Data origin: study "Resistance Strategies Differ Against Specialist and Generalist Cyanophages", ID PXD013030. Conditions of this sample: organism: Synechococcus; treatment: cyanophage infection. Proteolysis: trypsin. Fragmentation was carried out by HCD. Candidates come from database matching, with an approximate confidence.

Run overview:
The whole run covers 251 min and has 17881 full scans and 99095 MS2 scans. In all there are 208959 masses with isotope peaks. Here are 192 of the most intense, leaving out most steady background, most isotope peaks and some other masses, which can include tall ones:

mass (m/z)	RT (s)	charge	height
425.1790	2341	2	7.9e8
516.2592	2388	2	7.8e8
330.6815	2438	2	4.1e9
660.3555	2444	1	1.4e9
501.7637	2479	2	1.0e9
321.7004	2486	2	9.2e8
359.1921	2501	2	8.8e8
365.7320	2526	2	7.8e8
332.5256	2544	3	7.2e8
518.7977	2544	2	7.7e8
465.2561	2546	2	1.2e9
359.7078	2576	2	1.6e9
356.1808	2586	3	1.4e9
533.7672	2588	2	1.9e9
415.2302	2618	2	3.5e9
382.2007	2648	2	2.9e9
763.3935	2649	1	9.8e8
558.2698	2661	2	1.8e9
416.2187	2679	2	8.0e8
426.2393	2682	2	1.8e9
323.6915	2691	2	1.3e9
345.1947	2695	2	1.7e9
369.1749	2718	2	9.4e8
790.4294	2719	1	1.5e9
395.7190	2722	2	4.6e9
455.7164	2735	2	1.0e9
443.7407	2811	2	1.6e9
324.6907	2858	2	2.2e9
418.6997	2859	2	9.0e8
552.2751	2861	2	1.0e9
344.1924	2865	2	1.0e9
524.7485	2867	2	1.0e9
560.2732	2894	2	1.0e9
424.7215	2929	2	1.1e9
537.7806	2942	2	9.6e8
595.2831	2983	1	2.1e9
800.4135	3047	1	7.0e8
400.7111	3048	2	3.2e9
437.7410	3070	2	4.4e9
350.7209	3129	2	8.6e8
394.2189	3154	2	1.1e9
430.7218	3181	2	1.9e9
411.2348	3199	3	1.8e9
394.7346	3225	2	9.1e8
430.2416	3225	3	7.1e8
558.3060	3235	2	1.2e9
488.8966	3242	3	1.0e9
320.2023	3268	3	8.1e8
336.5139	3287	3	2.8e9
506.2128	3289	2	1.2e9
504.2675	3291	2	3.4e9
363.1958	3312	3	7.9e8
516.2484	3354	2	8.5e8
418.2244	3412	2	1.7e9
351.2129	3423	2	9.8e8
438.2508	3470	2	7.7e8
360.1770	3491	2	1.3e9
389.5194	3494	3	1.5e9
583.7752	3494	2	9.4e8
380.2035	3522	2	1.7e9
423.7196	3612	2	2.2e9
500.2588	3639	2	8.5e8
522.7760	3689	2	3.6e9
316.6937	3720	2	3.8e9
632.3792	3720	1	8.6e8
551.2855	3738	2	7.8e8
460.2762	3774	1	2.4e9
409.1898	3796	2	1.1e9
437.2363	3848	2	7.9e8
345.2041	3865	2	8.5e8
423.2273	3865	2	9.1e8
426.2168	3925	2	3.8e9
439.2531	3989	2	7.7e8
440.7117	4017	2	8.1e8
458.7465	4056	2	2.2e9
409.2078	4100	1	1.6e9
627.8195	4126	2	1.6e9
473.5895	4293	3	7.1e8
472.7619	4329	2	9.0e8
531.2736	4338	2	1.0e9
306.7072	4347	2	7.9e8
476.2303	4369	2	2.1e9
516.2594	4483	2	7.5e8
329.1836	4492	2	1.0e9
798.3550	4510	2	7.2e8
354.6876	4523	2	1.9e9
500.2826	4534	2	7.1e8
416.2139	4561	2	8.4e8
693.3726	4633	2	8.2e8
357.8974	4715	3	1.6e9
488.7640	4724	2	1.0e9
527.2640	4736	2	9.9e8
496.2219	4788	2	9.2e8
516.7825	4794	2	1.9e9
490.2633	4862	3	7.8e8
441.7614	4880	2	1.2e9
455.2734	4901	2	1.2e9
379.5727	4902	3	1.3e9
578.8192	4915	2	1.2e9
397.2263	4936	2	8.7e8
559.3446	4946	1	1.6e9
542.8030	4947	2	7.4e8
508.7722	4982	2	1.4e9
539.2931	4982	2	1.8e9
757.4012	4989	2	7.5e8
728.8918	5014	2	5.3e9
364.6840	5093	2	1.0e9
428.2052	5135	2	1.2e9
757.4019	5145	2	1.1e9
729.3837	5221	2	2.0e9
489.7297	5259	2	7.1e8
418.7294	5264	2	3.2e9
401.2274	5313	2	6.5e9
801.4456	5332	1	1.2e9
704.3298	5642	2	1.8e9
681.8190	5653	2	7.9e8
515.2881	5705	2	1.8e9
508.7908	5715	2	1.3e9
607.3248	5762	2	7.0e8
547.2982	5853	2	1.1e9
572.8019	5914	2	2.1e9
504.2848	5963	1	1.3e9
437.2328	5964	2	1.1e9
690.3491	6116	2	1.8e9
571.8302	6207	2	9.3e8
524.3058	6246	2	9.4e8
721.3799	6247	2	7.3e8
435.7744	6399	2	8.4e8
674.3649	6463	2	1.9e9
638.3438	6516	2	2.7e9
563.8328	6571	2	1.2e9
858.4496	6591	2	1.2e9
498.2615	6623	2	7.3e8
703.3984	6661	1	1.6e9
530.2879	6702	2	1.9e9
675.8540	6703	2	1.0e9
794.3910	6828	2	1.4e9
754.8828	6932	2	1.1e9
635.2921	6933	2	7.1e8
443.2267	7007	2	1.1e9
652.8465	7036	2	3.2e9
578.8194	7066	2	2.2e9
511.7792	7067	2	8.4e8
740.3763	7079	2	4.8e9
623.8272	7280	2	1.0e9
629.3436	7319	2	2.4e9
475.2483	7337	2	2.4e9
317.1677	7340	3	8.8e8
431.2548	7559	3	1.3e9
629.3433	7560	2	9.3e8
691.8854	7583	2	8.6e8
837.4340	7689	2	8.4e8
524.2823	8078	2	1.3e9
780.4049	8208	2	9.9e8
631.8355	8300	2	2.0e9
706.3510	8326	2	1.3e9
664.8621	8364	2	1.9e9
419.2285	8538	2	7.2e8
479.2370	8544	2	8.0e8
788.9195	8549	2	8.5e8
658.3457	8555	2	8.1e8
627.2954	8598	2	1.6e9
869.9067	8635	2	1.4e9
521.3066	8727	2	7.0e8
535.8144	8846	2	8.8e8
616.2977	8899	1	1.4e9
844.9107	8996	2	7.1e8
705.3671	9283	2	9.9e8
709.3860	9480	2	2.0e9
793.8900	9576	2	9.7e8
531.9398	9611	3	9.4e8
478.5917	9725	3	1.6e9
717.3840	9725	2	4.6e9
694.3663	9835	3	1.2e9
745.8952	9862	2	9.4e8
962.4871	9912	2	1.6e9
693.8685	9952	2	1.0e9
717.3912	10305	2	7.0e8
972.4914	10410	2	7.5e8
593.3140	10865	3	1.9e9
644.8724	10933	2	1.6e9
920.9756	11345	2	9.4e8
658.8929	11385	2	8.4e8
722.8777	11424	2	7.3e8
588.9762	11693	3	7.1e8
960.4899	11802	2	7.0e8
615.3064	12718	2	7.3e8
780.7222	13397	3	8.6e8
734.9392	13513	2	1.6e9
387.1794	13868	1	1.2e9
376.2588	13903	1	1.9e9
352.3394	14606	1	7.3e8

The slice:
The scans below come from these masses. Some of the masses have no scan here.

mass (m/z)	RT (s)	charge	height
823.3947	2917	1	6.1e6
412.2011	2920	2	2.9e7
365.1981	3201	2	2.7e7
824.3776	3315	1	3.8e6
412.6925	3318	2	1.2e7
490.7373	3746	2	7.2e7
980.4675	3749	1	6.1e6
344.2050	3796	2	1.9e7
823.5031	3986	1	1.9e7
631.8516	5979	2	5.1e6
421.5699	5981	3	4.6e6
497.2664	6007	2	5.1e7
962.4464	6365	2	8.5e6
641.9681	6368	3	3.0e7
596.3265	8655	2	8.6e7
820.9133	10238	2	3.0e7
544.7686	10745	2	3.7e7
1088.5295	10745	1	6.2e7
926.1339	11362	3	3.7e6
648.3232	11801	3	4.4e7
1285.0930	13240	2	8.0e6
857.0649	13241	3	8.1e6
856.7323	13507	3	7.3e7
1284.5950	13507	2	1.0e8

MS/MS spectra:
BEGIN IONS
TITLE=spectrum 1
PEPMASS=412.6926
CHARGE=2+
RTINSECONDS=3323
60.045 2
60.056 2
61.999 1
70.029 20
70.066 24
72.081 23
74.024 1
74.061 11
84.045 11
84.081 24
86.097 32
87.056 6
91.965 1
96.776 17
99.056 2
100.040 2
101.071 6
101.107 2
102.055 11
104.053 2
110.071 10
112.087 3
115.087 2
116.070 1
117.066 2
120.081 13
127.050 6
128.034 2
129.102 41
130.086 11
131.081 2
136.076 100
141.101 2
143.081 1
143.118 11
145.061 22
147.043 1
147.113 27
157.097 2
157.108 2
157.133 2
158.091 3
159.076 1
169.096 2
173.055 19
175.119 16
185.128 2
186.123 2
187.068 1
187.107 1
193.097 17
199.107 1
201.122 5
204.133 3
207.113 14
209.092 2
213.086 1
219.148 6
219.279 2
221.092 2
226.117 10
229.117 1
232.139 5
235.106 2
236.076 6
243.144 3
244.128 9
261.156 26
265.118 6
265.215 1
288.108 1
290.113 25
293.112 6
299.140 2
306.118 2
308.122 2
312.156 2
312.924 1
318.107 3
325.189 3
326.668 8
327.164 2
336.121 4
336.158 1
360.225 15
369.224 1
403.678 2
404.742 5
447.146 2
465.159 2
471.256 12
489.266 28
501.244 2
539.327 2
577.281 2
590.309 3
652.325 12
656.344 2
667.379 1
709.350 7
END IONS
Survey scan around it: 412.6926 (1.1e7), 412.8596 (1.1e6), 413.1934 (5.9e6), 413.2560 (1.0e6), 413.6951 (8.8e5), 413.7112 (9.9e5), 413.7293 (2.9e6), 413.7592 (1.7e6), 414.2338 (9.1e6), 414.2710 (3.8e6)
Putative IDs:
1. N[+0.9840]GYEVNK	0.99
Fragment assignments: 72.081 (imm(V)); 84.045 (imm(E-H2O)); 84.081 (imm(K-NH3)); 87.056 (imm(N)); 101.107 (imm(K)); 102.055 (imm(E)); 129.102 (y1-H2O); 130.086 (y1-NH3); 136.076 (imm(Y)); 145.061 (a2); 147.113 (y1); 173.055 (b2); 193.097 (GY-CO internal); 201.122 (EV-CO internal); 221.092 (GY internal); 229.117 (EV internal); 243.144 (y2-H2O); 244.128 (y2-NH3); 261.156 (y2); 265.118 (YE-CO internal); 293.112 (YE internal); 308.122 (a3); 318.107 (b3-H2O); 326.668 (y5 2+); 336.121 (b3); 360.225 (y3); 447.146 (b4-H2O); 465.159 (b4); 471.256 (y4-H2O); 489.266 (y4); 652.325 (y5); 709.350 (y6)

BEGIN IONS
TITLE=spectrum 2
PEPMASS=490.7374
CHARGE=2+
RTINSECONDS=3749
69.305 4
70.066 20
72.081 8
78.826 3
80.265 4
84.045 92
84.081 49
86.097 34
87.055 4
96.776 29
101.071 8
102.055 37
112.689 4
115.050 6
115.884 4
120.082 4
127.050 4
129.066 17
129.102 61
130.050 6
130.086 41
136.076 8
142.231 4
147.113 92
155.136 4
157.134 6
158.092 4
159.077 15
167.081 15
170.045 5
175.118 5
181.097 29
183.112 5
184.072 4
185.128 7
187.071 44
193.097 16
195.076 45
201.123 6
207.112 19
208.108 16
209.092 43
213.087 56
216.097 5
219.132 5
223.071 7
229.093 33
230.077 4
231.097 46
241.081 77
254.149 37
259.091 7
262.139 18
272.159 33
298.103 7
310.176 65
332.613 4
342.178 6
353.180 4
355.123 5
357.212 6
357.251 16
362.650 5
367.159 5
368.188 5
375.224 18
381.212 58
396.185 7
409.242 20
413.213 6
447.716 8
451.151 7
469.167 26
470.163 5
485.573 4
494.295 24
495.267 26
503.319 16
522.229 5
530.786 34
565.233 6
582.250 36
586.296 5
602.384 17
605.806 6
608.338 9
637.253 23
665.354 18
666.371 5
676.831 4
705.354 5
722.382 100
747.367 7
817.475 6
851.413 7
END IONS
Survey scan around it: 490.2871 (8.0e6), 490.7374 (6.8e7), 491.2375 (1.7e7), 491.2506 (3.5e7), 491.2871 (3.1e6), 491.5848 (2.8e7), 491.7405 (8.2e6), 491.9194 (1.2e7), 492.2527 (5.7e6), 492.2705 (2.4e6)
Putative IDs:
1. EEGGNLAYK	0.99
Fragment assignments: 84.045 (imm(E-H2O)); 84.081 (imm(K-NH3)); 86.097 (imm(L/I)); 87.055 (imm(N)); 102.055 (a1); 129.102 (y1-H2O); 130.086 (y1-NH3); 136.076 (imm(Y)); 147.113 (y1); 229.093 (GGN internal); 231.097 (a2); 241.081 (b2-H2O); 259.091 (b2); 298.103 (b3-H2O); 310.176 (y2); 342.178 (GGNL internal); 353.180 (y7-NH3 2+); 355.123 (b4-H2O); 381.212 (y3); 469.167 (b5-H2O); 494.295 (y4); 582.250 (b6-H2O); 608.338 (y5); 665.354 (y6); 705.354 (y7-NH3); 722.382 (y7); 851.413 (y8)

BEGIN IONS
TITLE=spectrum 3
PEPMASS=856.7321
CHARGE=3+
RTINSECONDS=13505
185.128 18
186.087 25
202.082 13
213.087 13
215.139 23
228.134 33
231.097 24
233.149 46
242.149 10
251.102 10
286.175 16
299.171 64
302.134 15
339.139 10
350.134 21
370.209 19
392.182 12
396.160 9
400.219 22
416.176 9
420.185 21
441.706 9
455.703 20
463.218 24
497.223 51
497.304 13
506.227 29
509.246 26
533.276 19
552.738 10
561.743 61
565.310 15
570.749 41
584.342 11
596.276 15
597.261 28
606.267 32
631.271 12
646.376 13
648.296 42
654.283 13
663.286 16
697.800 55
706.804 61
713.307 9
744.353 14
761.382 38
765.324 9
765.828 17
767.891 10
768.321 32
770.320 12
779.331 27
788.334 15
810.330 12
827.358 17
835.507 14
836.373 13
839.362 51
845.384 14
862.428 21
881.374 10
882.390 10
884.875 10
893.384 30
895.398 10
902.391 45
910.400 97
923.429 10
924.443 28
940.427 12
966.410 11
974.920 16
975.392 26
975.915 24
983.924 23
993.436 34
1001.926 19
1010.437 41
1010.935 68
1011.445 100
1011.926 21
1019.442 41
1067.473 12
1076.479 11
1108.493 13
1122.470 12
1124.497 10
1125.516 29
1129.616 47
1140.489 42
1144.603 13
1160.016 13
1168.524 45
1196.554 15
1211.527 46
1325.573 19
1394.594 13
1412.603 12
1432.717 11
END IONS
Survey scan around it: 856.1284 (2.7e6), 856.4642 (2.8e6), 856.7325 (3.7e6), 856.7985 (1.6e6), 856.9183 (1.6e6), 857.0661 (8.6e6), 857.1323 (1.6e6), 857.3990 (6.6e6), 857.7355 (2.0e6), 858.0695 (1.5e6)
Putative IDs:
1. SNHGLSGDAATEANSYIDYAINALT	0.99
Fragment assignments: 185.128 (AI internal); 186.087 (AN internal); 202.082 (b2); 213.087 (TE-H2O internal); 215.139 (y2-H2O); 228.134 (IN internal); 231.097 (TE internal); 233.149 (y2); 251.102 (SY internal); 286.175 (y3-H2O); 299.171 (AIN internal); 302.134 (ATE internal); 339.139 (b3); 350.134 (DYA internal); 370.209 (AINA internal); 392.182 (YID internal); 396.160 (b4); 400.219 (y4-H2O); 416.176 (TEAN internal); 420.185 (b9 2+); 455.703 (b10 2+); 463.218 (IDYA internal); 497.223 (b11-H2O 2+); 506.227 (b11 2+); 509.246 (b5); 561.743 (b12-H2O 2+); 570.749 (b12 2+); 584.342 (y6-H2O); 596.276 (b6); 597.261 (b13-H2O 2+); 606.267 (b13 2+); 654.283 (b14-H2O 2+); 663.286 (b14 2+); 697.800 (b15-H2O 2+); 706.804 (b15 2+); 768.321 (b8); 779.331 (b16-H2O 2+); 788.334 (b16 2+); 839.362 (b9); 862.428 (y8-H2O); 902.391 (b18 2+); 910.400 (b10); 974.920 (b19-H2O 2+); 983.924 (b19 2+); 993.436 (b11-H2O); 1010.437 (b20-H2O 2+); 1010.935 (b20-NH3 2+); 1011.445 (b11); 1019.442 (b20 2+); 1067.473 (b21-NH3 2+); 1122.470 (b12-H2O); 1124.497 (b22-NH3 2+); 1140.489 (b12); 1160.016 (b23-NH3 2+); 1168.524 (b23 2+); 1211.527 (b13); 1325.573 (b14); 1394.594 (b15-H2O); 1412.603 (b15)

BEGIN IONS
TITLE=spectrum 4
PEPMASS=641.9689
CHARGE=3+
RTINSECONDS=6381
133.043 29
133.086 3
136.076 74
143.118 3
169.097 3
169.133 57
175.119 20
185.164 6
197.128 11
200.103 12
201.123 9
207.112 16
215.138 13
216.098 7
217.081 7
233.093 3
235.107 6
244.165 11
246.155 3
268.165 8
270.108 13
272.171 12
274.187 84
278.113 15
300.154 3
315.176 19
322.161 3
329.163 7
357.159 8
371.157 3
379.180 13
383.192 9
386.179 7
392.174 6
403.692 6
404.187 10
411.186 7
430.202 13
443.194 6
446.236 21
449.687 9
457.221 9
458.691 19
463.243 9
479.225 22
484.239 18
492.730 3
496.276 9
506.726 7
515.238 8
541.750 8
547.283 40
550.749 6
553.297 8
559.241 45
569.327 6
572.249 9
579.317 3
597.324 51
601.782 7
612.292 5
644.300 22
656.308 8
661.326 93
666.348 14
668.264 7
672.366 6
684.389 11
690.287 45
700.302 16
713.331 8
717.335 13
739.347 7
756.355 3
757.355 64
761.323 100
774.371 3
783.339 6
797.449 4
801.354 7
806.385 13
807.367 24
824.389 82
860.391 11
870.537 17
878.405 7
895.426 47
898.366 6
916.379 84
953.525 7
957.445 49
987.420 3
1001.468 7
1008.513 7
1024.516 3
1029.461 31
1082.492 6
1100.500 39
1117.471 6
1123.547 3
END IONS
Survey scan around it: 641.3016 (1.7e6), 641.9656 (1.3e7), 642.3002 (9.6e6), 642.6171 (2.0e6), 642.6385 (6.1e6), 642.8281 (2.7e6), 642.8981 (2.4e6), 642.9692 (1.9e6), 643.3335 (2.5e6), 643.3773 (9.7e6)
Putative IDs:
1. FTHADQTDLAYNTGDVR	0.99
Fragment assignments: 136.076 (imm(Y)); 175.119 (y1); 207.112 (AY-CO internal); 216.098 (NT internal); 217.081 (TD internal); 235.107 (AY internal); 274.187 (y2); 278.113 (YN internal); 300.154 (DLA internal); 322.161 (y6-H2O 2+); 386.179 (b3); 392.174 (b7-H2O 2+); 403.692 (y7-H2O 2+); 404.187 (y7-NH3 2+); 446.236 (y4); 449.687 (b8-H2O 2+); 457.221 (b4); 458.691 (b8 2+); 506.726 (b9-NH3 2+); 515.238 (b9 2+); 541.750 (b10-H2O 2+); 547.283 (y5); 550.749 (b10 2+); 572.249 (b5); 644.300 (y6-NH3); 661.326 (y6); 700.302 (b6); 783.339 (b7-H2O); 801.354 (b7); 806.385 (y7-H2O); 807.367 (y7-NH3); 824.389 (y7); 878.405 (y8-NH3); 895.426 (y8); 898.366 (b8-H2O); 916.379 (b8); 1001.468 (a9); 1008.513 (y9); 1029.461 (b9); 1082.492 (b10-H2O); 1100.500 (b10); 1123.547 (y10)

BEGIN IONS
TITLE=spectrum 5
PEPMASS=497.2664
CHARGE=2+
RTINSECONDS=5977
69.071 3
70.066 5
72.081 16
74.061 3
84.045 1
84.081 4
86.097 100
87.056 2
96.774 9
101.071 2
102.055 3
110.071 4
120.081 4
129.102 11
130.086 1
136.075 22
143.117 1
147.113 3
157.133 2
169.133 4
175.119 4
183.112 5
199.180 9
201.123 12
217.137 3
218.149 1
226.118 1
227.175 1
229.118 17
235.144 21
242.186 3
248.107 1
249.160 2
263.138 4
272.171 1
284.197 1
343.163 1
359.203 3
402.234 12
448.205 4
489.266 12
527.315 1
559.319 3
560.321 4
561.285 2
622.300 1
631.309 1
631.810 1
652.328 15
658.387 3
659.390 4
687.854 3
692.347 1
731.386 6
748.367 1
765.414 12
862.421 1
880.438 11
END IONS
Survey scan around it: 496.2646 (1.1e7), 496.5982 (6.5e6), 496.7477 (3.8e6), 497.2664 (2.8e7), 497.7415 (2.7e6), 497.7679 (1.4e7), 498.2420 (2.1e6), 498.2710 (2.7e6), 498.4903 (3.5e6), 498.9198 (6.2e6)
Putative IDs:
1. IDIYSPSAK	0.99
Fragment assignments: 70.066 (imm(P)); 84.081 (imm(K-NH3)); 86.097 (imm(L/I)); 129.102 (y1-H2O); 130.086 (y1-NH3); 136.075 (imm(Y)); 147.113 (y1); 201.123 (a2); 218.149 (y2); 229.118 (b2); 343.163 (SPSA internal); 402.234 (y4); 489.266 (y5); 652.328 (y6); 765.414 (y7); 862.421 (y8-H2O); 880.438 (y8)

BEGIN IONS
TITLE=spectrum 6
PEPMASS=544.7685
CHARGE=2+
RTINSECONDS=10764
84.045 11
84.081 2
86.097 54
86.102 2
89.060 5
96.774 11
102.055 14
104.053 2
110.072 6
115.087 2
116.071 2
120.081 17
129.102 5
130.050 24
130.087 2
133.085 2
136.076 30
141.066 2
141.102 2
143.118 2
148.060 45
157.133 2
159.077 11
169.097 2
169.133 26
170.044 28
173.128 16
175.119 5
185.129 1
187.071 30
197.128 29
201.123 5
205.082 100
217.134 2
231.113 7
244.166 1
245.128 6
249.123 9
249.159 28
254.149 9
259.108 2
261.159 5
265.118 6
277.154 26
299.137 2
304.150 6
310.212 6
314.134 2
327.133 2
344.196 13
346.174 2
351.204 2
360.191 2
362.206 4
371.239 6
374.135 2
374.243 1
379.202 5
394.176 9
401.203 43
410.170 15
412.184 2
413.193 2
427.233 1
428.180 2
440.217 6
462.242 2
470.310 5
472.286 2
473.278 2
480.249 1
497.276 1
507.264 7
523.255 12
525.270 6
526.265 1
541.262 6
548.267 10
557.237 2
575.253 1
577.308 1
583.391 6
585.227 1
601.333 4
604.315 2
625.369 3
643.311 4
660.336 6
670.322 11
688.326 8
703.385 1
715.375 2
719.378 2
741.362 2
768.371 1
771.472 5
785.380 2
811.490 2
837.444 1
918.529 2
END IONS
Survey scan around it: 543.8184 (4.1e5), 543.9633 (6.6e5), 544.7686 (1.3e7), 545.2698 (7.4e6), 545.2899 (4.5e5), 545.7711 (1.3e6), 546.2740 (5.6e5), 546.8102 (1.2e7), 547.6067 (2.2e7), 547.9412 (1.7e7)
Putative IDs:
1. LYYTFPVGE	0.99
Fragment assignments: 84.045 (imm(E-H2O)); 86.097 (imm(L/I)); 102.055 (imm(E)); 120.081 (imm(F)); 130.050 (y1-H2O); 136.076 (imm(Y)); 148.060 (y1); 169.133 (PV-CO internal); 187.071 (y2-H2O); 197.128 (PV internal); 205.082 (y2); 217.134 (FP-CO internal); 231.113 (TF-H2O internal); 245.128 (FP internal); 249.123 (TF internal); 249.159 (a2); 254.149 (PVG internal); 265.118 (YT internal); 277.154 (b2); 299.137 (YY-CO internal); 304.150 (y3); 327.133 (YY internal); 344.196 (FPV internal); 346.174 (TFP internal); 394.176 (YTF-H2O internal); 401.203 (y4); 410.170 (YYT-H2O internal); 412.184 (YTF internal); 428.180 (YYT internal); 440.217 (b3); 523.255 (b4-H2O); 541.262 (b4); 548.267 (y5); 660.336 (a5); 670.322 (b5-H2O); 688.326 (b5); 785.380 (b6)

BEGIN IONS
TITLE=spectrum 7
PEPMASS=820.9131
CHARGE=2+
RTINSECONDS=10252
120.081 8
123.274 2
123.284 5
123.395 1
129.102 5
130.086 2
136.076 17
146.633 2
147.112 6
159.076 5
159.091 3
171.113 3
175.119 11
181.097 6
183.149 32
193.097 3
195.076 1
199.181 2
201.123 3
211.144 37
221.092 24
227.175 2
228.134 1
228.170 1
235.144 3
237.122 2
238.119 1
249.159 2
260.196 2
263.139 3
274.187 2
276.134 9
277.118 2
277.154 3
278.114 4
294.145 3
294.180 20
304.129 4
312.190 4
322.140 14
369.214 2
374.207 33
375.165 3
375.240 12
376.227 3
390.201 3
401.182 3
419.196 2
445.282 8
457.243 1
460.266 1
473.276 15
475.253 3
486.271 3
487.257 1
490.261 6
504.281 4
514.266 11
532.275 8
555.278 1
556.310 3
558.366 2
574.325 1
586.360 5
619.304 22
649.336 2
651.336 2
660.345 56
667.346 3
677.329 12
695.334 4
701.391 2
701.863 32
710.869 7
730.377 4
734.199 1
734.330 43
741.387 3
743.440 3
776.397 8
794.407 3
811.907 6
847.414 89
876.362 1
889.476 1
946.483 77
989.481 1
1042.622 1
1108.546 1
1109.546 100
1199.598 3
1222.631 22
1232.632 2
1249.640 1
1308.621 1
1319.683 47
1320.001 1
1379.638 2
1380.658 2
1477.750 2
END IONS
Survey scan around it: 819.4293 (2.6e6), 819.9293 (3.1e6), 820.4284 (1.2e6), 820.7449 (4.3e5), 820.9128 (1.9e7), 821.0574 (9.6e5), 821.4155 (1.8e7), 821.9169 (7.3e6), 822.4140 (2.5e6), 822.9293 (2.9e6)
Putative IDs:
1. YGTPLYVLDEDTVR	0.99
Fragment assignments: 136.076 (imm(Y)); 159.076 (GT internal); 175.119 (y1); 183.149 (PL-CO internal); 193.097 (a2); 201.123 (TV internal); 211.144 (PL internal); 221.092 (b2); 235.144 (YV-CO internal); 249.159 (LY-CO internal); 263.139 (YV internal); 274.187 (y2); 277.154 (LY internal); 294.145 (a3); 294.180 (TPL-H2O internal); 304.129 (b3-H2O); 312.190 (TPL internal); 322.140 (b3); 369.214 (GTPL internal); 374.207 (PLY internal); 401.182 (b4-H2O); 419.196 (b4); 473.276 (PLYV internal); 475.253 (TPLY internal); 490.261 (y4); 504.281 (a5); 514.266 (b5-H2O); 532.275 (b5); 555.278 (y9 2+); 586.360 (PLYVL internal); 619.304 (y5); 651.336 (y11-H2O 2+); 660.345 (y11 2+); 667.346 (a6); 677.329 (b6-H2O); 695.334 (b6); 701.863 (y12-H2O 2+); 710.869 (y12 2+); 730.377 (y13-H2O 2+); 734.330 (y6); 776.397 (b7-H2O); 794.407 (b7); 811.907 (prec-H2O 2+); 847.414 (y7); 889.476 (b8-H2O); 946.483 (y8); 1109.546 (y9); 1222.631 (y10); 1319.683 (y11); 1477.750 (y13)

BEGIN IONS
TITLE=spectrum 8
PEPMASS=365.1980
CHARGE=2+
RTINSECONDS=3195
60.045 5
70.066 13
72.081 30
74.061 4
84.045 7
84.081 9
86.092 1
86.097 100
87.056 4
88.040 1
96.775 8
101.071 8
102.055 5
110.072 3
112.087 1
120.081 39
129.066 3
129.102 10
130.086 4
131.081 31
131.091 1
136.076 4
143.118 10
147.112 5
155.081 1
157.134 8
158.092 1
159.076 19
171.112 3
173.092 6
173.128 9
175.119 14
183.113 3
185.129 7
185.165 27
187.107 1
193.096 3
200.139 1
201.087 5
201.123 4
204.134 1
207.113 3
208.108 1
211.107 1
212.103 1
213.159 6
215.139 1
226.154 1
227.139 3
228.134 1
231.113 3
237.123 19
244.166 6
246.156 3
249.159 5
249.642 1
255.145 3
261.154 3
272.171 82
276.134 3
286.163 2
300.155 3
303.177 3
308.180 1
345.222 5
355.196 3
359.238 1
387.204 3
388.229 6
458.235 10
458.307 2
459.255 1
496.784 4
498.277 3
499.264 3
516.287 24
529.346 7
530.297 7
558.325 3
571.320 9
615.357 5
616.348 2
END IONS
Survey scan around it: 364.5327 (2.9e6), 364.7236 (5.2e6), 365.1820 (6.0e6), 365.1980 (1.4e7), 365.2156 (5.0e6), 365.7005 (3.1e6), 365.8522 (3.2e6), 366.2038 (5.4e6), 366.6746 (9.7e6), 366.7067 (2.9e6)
Putative IDs:
1. SALADPR	0.95
Fragment assignments: 60.045 (a1); 70.066 (imm(P)); 86.097 (imm(L/I)); 88.040 (imm(D)); 112.087 (imm(R-NH3)); 131.081 (a2); 157.134 (AL-CO internal); 158.092 (y1-NH3); 159.076 (b2); 175.119 (y1); 185.129 (AL internal); 244.166 (a3); 255.145 (y2-NH3); 272.171 (y2); 286.163 (y5 2+); 300.155 (LAD internal); 458.235 (y4); 571.320 (y5)

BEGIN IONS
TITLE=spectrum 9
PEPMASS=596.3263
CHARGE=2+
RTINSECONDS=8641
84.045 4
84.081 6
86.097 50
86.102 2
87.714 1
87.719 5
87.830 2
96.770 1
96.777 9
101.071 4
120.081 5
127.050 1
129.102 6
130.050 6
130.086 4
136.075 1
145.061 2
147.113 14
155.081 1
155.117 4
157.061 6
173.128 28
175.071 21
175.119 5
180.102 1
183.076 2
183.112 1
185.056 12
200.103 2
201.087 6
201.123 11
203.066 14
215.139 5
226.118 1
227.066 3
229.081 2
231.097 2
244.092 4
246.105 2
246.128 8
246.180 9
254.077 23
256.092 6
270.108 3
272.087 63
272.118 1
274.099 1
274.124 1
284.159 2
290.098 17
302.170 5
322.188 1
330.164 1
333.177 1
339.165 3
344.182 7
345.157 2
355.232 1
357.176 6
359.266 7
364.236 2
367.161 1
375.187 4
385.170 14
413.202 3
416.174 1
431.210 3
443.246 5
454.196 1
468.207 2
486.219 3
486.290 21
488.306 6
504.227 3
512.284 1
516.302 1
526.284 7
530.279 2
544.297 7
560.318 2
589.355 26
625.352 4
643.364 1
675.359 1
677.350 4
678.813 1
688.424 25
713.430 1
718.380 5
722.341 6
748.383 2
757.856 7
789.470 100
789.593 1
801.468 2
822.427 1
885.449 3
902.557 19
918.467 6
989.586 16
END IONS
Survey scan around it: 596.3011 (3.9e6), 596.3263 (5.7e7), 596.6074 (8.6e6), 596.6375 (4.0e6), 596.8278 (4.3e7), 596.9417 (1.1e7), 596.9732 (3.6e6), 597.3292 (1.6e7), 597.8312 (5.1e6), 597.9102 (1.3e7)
Putative IDs:
1. DSSITVTELVK	0.99
Fragment assignments: 84.045 (imm(E-H2O)); 84.081 (imm(K-NH3)); 86.097 (imm(L/I)); 129.102 (y1-H2O); 130.086 (y1-NH3); 147.113 (y1); 173.128 (SI-CO internal); 175.071 (a2); 183.112 (SI-H2O internal); 185.056 (b2-H2O); 201.123 (SI internal); 203.066 (b2); 215.139 (IT internal); 231.097 (TE internal); 246.180 (y2); 272.087 (b3-H2O); 284.159 (SIT-H2O internal); 290.098 (b3); 302.170 (SIT internal); 330.164 (VTE internal); 344.182 (TEL internal); 359.266 (y3); 385.170 (b4-H2O); 431.210 (TVTE internal); 443.246 (VTEL internal); 486.219 (b5-H2O); 486.290 (y9-H2O 2+); 488.306 (y4); 504.227 (b5); 589.355 (y5); 688.424 (y6); 789.470 (y7); 902.557 (y8); 989.586 (y9)

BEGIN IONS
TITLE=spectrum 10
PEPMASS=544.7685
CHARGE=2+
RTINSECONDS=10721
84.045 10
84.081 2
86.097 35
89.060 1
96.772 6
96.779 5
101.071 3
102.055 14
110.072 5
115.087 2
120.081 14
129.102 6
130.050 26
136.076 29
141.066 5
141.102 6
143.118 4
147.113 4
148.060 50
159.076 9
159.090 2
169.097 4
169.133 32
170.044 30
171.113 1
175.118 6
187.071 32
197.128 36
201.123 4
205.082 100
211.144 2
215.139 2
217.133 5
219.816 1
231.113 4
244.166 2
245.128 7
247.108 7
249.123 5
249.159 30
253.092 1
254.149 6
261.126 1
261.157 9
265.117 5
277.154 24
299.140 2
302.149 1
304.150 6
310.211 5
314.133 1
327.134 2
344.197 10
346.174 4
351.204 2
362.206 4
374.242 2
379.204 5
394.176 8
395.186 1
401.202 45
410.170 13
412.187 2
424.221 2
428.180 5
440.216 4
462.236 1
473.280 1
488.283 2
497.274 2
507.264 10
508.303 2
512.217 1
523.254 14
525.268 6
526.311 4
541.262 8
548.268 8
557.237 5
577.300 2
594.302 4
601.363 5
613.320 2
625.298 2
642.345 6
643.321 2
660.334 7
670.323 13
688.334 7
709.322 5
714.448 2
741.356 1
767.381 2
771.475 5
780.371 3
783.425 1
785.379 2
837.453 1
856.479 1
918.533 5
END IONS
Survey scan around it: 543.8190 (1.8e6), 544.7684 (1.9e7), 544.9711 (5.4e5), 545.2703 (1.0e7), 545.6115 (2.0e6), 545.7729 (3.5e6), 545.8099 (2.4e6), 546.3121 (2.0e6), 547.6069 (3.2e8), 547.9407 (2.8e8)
Same precursor as scan 6. Recurring here: that scan's b4, b5, b6, y1, y2, y3, y4 and y5.
Putative IDs:
1. LYYTFPVGE	0.99
Fragment assignments: 84.045 (imm(E-H2O)); 86.097 (imm(L/I)); 102.055 (imm(E)); 120.081 (imm(F)); 130.050 (y1-H2O); 136.076 (imm(Y)); 148.060 (y1); 169.133 (PV-CO internal); 187.071 (y2-H2O); 197.128 (PV internal); 205.082 (y2); 217.133 (FP-CO internal); 231.113 (TF-H2O internal); 245.128 (FP internal); 247.108 (YT-H2O internal); 249.123 (TF internal); 249.159 (a2); 254.149 (PVG internal); 265.117 (YT internal); 277.154 (b2); 299.140 (YY-CO internal); 304.150 (y3); 327.134 (YY internal); 344.197 (FPV internal); 346.174 (TFP internal); 394.176 (YTF-H2O internal); 401.202 (y4); 410.170 (YYT-H2O internal); 412.187 (YTF internal); 428.180 (YYT internal); 440.216 (b3); 523.254 (b4-H2O); 541.262 (b4); 548.268 (y5); 660.334 (a5); 670.323 (b5-H2O); 688.334 (b5); 767.381 (b6-H2O); 785.379 (b6)

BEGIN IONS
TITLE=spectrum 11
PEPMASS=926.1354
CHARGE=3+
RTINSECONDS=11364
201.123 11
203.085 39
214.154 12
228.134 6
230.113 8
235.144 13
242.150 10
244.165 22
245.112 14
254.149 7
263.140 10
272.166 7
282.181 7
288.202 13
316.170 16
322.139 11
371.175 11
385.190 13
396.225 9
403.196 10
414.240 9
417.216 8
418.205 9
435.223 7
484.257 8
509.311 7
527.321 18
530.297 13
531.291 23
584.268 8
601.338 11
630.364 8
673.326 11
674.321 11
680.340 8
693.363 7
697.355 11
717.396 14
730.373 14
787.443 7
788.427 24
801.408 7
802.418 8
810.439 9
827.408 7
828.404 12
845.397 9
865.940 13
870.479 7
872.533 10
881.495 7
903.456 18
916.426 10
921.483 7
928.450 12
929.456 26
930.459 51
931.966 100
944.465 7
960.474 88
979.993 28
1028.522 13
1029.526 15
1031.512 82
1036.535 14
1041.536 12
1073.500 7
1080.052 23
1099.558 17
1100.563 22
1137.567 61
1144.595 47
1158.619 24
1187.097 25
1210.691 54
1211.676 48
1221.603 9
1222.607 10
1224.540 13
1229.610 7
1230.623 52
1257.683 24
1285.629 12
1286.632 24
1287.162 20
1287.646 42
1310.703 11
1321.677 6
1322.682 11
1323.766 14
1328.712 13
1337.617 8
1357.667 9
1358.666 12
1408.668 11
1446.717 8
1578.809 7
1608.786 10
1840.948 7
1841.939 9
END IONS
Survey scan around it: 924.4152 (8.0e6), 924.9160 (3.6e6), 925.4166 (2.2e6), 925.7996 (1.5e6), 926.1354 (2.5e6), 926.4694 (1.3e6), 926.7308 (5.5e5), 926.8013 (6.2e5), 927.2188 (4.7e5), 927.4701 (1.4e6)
Putative IDs:
1. MALSVDSLVEQRPLYEVDEATGQPK at M+1	0.99
Fragment assignments: 203.085 (b2); 230.113 (ATG internal); 244.165 (y2); 316.170 (b3); 385.190 (b4-H2O); 403.196 (b4); 484.257 (b5-H2O); 530.297 (y5); 601.338 (y6); 730.373 (y7); 845.397 (y8); 865.940 (y15 2+); 930.459 (y16 2+); 944.465 (y9); 979.993 (y17 2+); 1036.535 (y18 2+); 1073.500 (y10); 1080.052 (y19 2+); 1137.567 (y20 2+); 1187.097 (y21 2+); 1221.603 (y22-H2O 2+); 1230.623 (y22 2+); 1287.162 (y23 2+); 1322.682 (y24 2+); 1446.717 (y13)

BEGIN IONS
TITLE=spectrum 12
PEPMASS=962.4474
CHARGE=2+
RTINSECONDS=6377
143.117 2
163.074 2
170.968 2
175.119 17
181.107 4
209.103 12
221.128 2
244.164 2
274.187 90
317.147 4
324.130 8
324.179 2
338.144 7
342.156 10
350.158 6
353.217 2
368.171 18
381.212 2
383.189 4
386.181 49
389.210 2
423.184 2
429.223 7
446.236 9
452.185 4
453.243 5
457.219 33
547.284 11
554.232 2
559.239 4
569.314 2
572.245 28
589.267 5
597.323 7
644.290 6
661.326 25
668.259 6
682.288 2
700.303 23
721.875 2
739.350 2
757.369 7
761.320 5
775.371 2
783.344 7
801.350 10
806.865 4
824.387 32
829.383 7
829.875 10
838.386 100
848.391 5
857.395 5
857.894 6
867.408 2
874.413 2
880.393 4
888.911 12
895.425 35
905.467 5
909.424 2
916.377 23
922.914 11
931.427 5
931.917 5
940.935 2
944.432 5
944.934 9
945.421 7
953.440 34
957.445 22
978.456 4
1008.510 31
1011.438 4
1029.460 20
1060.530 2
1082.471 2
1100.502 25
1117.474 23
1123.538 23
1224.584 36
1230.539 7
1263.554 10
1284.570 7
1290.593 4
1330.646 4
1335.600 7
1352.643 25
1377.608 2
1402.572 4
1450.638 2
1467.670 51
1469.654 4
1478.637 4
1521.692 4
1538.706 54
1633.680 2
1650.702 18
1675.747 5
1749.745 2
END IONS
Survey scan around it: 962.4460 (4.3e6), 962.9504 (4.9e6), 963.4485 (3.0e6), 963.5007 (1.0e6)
Same neutral mass as scan 4, at another charge and at about the same time. Shared peaks include that scan's y2, y4, y5, y6, y7, y8, y9 and y10.
Putative IDs:
1. FTHADQTDLAYNTGDVR	0.99
Fragment assignments: 175.119 (y1); 181.107 (HA-CO internal); 209.103 (HA internal); 221.128 (a2); 274.187 (y2); 324.130 (HAD internal); 368.171 (b3-H2O); 386.181 (b3); 389.210 (y3); 429.223 (a4); 446.236 (y4); 452.185 (HADQ internal); 457.219 (b4); 547.284 (y5); 554.232 (b5-H2O); 572.245 (b5); 661.326 (y6); 682.288 (b6-H2O); 700.303 (b6); 783.344 (b7-H2O); 801.350 (b7); 824.387 (y7); 829.383 (y15-H2O 2+); 829.875 (y15-NH3 2+); 838.386 (y15 2+); 880.393 (y16-NH3 2+); 888.911 (y16 2+); 895.425 (y8); 916.377 (b8); 953.440 (prec-H2O 2+); 1008.510 (y9); 1029.460 (b9); 1100.502 (b10); 1123.538 (y10); 1224.584 (y11); 1263.554 (b11); 1352.643 (y12); 1377.608 (b12); 1450.638 (y13-NH3); 1467.670 (y13); 1521.692 (y14-NH3); 1538.706 (y14); 1633.680 (b15-NH3); 1650.702 (b15)

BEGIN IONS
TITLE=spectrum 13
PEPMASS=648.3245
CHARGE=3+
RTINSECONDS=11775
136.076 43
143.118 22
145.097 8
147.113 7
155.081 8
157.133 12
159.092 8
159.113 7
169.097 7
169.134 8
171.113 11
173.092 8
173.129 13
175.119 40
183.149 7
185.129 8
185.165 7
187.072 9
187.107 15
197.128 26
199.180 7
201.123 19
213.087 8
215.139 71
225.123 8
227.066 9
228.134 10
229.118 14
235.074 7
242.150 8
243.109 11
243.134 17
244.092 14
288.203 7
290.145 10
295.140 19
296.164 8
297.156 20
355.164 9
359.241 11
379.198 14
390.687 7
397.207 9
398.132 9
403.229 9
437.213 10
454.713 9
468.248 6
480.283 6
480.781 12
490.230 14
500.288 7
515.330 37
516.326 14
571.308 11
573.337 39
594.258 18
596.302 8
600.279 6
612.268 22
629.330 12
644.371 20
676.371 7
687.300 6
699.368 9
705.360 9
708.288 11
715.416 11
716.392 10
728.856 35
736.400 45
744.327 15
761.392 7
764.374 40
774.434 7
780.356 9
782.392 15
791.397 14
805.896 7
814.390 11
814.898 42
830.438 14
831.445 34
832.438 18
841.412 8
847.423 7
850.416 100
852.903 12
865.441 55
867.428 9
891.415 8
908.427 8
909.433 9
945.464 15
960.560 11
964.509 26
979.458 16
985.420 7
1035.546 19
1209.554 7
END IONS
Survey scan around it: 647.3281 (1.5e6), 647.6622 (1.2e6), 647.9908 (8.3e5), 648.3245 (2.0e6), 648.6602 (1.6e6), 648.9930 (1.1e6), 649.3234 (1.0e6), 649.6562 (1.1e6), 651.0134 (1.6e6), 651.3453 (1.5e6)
Putative IDs:
1. M[+15.9949]SYLTPAQAVEYGLIDR	0.99
Fragment assignments: 136.076 (imm(Y)); 175.119 (y1); 235.074 (b2); 290.145 (y2); 297.156 (PAQ internal); 398.132 (b3); 403.229 (y3); 573.337 (y5); 594.258 (b5-H2O); 596.302 (PAQAVE internal); 612.268 (b5); 736.400 (y6); 780.356 (b7); 847.423 (y7-H2O); 865.441 (y7); 908.427 (b8); 909.433 (b8 13C); 964.509 (y8); 979.458 (b9); 1035.546 (y9)

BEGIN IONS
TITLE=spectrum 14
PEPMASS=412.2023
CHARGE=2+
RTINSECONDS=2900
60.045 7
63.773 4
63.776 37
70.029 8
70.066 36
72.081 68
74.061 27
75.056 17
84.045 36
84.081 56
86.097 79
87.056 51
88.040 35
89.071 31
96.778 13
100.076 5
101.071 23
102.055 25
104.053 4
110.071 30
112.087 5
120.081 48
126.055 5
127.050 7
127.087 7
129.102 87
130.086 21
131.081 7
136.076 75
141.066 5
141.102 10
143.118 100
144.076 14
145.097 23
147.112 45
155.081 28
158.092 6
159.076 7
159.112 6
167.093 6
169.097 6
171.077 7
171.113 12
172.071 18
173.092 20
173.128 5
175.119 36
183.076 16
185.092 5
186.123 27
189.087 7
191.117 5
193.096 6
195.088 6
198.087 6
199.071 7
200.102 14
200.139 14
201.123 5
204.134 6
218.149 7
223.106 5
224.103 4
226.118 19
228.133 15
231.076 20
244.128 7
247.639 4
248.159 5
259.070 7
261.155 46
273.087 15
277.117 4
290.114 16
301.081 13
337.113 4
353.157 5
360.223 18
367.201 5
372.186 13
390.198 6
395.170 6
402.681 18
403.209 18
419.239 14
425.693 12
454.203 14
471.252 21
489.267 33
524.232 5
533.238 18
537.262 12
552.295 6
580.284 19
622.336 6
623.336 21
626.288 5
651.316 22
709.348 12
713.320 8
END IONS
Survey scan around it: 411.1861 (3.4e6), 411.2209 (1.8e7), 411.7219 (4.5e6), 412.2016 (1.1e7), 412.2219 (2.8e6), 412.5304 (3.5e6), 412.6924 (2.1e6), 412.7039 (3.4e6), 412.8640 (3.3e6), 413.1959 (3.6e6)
Against scan 1, the neutral mass is about 0.98 Da lighter. Shared peaks include that scan's y1, y2, y3, y4 and y6. Shifted by that mass: scan 1's b2 to 172.071.
Putative IDs:
1. NGYEVNK	0.99
Fragment assignments: 72.081 (imm(V)); 84.045 (imm(E-H2O)); 84.081 (imm(K-NH3)); 87.056 (a1); 102.055 (imm(E)); 129.102 (y1-H2O); 130.086 (y1-NH3); 136.076 (imm(Y)); 144.076 (a2); 147.112 (y1); 172.071 (b2); 244.128 (y2-NH3); 261.155 (y2); 360.223 (y3); 471.252 (y4-H2O); 489.267 (y4); 709.348 (y6)

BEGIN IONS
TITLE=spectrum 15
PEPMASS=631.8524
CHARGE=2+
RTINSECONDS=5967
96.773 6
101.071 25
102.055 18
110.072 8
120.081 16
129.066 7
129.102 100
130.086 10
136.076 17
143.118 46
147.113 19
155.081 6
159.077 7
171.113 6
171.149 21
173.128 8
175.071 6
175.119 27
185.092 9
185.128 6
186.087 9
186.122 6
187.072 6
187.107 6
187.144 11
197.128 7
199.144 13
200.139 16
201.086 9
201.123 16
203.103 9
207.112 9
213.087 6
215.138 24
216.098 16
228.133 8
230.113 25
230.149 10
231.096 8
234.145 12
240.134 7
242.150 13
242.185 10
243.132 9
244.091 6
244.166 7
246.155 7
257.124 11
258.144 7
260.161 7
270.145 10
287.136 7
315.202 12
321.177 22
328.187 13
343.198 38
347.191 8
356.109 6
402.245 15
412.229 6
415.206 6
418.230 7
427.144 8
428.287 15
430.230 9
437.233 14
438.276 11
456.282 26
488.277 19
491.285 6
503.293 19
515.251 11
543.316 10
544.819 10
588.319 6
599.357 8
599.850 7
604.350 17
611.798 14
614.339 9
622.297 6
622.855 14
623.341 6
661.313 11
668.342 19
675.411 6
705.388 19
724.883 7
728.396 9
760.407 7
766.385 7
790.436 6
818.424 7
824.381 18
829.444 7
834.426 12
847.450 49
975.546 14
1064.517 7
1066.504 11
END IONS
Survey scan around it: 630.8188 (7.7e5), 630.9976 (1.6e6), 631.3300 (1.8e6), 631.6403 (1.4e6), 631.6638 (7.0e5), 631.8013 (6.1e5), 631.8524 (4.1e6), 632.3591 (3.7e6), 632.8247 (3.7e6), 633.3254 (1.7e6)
Putative IDs:
1. SSLKGDLAGISSK	0.99
Fragment assignments: 129.102 (y1-H2O); 130.086 (y1-NH3); 147.113 (y1); 175.071 (b2); 234.145 (y2); 260.161 (a3); 270.145 (b3-H2O); 321.177 (y3); 488.277 (y10 2+); 491.285 (y5); 544.819 (y11 2+); 623.341 (prec-NH3 2+); 675.411 (y7); 790.436 (y8); 829.444 (b9); 847.450 (y9); 975.546 (y10)

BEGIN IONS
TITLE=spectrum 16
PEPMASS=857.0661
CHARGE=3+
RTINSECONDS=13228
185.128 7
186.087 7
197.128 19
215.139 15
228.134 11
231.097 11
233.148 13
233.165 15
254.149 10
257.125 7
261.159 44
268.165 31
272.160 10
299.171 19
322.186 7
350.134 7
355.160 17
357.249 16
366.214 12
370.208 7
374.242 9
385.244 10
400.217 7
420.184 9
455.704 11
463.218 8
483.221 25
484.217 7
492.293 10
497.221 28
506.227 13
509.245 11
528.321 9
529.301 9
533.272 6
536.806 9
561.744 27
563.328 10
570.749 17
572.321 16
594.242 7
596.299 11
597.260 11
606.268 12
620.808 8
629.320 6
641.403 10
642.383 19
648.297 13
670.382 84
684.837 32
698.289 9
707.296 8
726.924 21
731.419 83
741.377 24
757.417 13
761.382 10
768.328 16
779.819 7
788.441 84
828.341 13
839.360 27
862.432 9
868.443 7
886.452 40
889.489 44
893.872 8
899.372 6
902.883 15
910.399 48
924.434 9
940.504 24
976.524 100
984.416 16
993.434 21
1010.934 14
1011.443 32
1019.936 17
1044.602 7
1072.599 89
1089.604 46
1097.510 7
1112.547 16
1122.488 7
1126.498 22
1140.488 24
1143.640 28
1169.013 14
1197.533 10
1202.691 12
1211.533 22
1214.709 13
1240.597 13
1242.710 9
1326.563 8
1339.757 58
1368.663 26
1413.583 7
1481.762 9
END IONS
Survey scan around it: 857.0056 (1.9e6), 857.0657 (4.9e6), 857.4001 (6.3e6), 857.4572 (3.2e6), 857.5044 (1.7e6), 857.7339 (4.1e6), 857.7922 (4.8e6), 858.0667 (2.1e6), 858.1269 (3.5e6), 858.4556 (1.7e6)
Against scan 3, the neutral mass is about 1.00 Da heavier. The peaks in common include that scan's b10 2+, b11, b11 2+, b12, b12 2+, b13, b13 2+ and y2. Moved by the same mass, divided by the ion's charge: scan 3's b14 to 1326.563, b15 to 1413.583, b15 2+ to 707.296, b18 2+ to 902.883, b19 2+ to 984.416.
Putative IDs:
1. SNHGLSGDAATEAN[+0.9840]SYIDYAINALT	0.90
Fragment assignments: 215.139 (y2-H2O); 233.148 (y2); 299.171 (AIN internal); 350.134 (DYA internal); 370.208 (AINA internal); 400.217 (y4-H2O); 420.184 (b9 2+); 455.704 (b10 2+); 463.218 (IDYA internal); 497.221 (b11-H2O 2+); 506.227 (b11 2+); 509.245 (b5); 561.744 (b12-H2O 2+); 570.749 (b12 2+); 597.260 (b13-H2O 2+); 606.268 (b13 2+); 698.289 (b15-H2O 2+); 707.296 (b15 2+); 768.328 (b8); 779.819 (b16-H2O 2+); 839.360 (b9); 862.432 (y8-H2O); 893.872 (b18-H2O 2+); 902.883 (b18 2+); 910.399 (b10); 984.416 (b19 2+); 993.434 (b11-H2O); 1010.934 (b20-H2O 2+); 1011.443 (b11); 1019.936 (b20 2+); 1122.488 (b12-H2O); 1140.488 (b12); 1169.013 (b23 2+); 1211.533 (b13); 1326.563 (b14); 1413.583 (b15)

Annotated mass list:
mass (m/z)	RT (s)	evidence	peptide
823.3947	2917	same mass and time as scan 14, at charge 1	NGYEVNK
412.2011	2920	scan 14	NGYEVNK
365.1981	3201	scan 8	SALADPR
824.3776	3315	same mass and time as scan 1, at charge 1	N[+0.9840]GYEVNK
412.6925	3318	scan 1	N[+0.9840]GYEVNK
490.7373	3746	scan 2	EEGGNLAYK
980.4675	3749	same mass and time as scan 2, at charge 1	EEGGNLAYK
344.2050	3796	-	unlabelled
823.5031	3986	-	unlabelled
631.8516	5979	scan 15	SSLKGDLAGISSK
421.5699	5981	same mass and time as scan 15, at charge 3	SSLKGDLAGISSK
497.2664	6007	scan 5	IDIYSPSAK
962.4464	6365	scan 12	FTHADQTDLAYNTGDVR
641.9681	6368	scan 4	FTHADQTDLAYNTGDVR
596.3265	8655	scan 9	DSSITVTELVK
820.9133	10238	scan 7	YGTPLYVLDEDTVR
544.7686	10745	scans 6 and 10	LYYTFPVGE
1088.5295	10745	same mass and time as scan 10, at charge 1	LYYTFPVGE
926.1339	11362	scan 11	MALSVDSLVEQRPLYEVDEATGQPK at M+1
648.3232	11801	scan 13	M[+15.9949]SYLTPAQAVEYGLIDR
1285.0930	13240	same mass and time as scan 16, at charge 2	SNHGLSGDAATEAN[+0.9840]SYIDYAINALT
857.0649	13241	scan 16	SNHGLSGDAATEAN[+0.9840]SYIDYAINALT
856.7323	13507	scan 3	SNHGLSGDAATEANSYIDYAINALT
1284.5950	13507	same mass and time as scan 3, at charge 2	SNHGLSGDAATEANSYIDYAINALT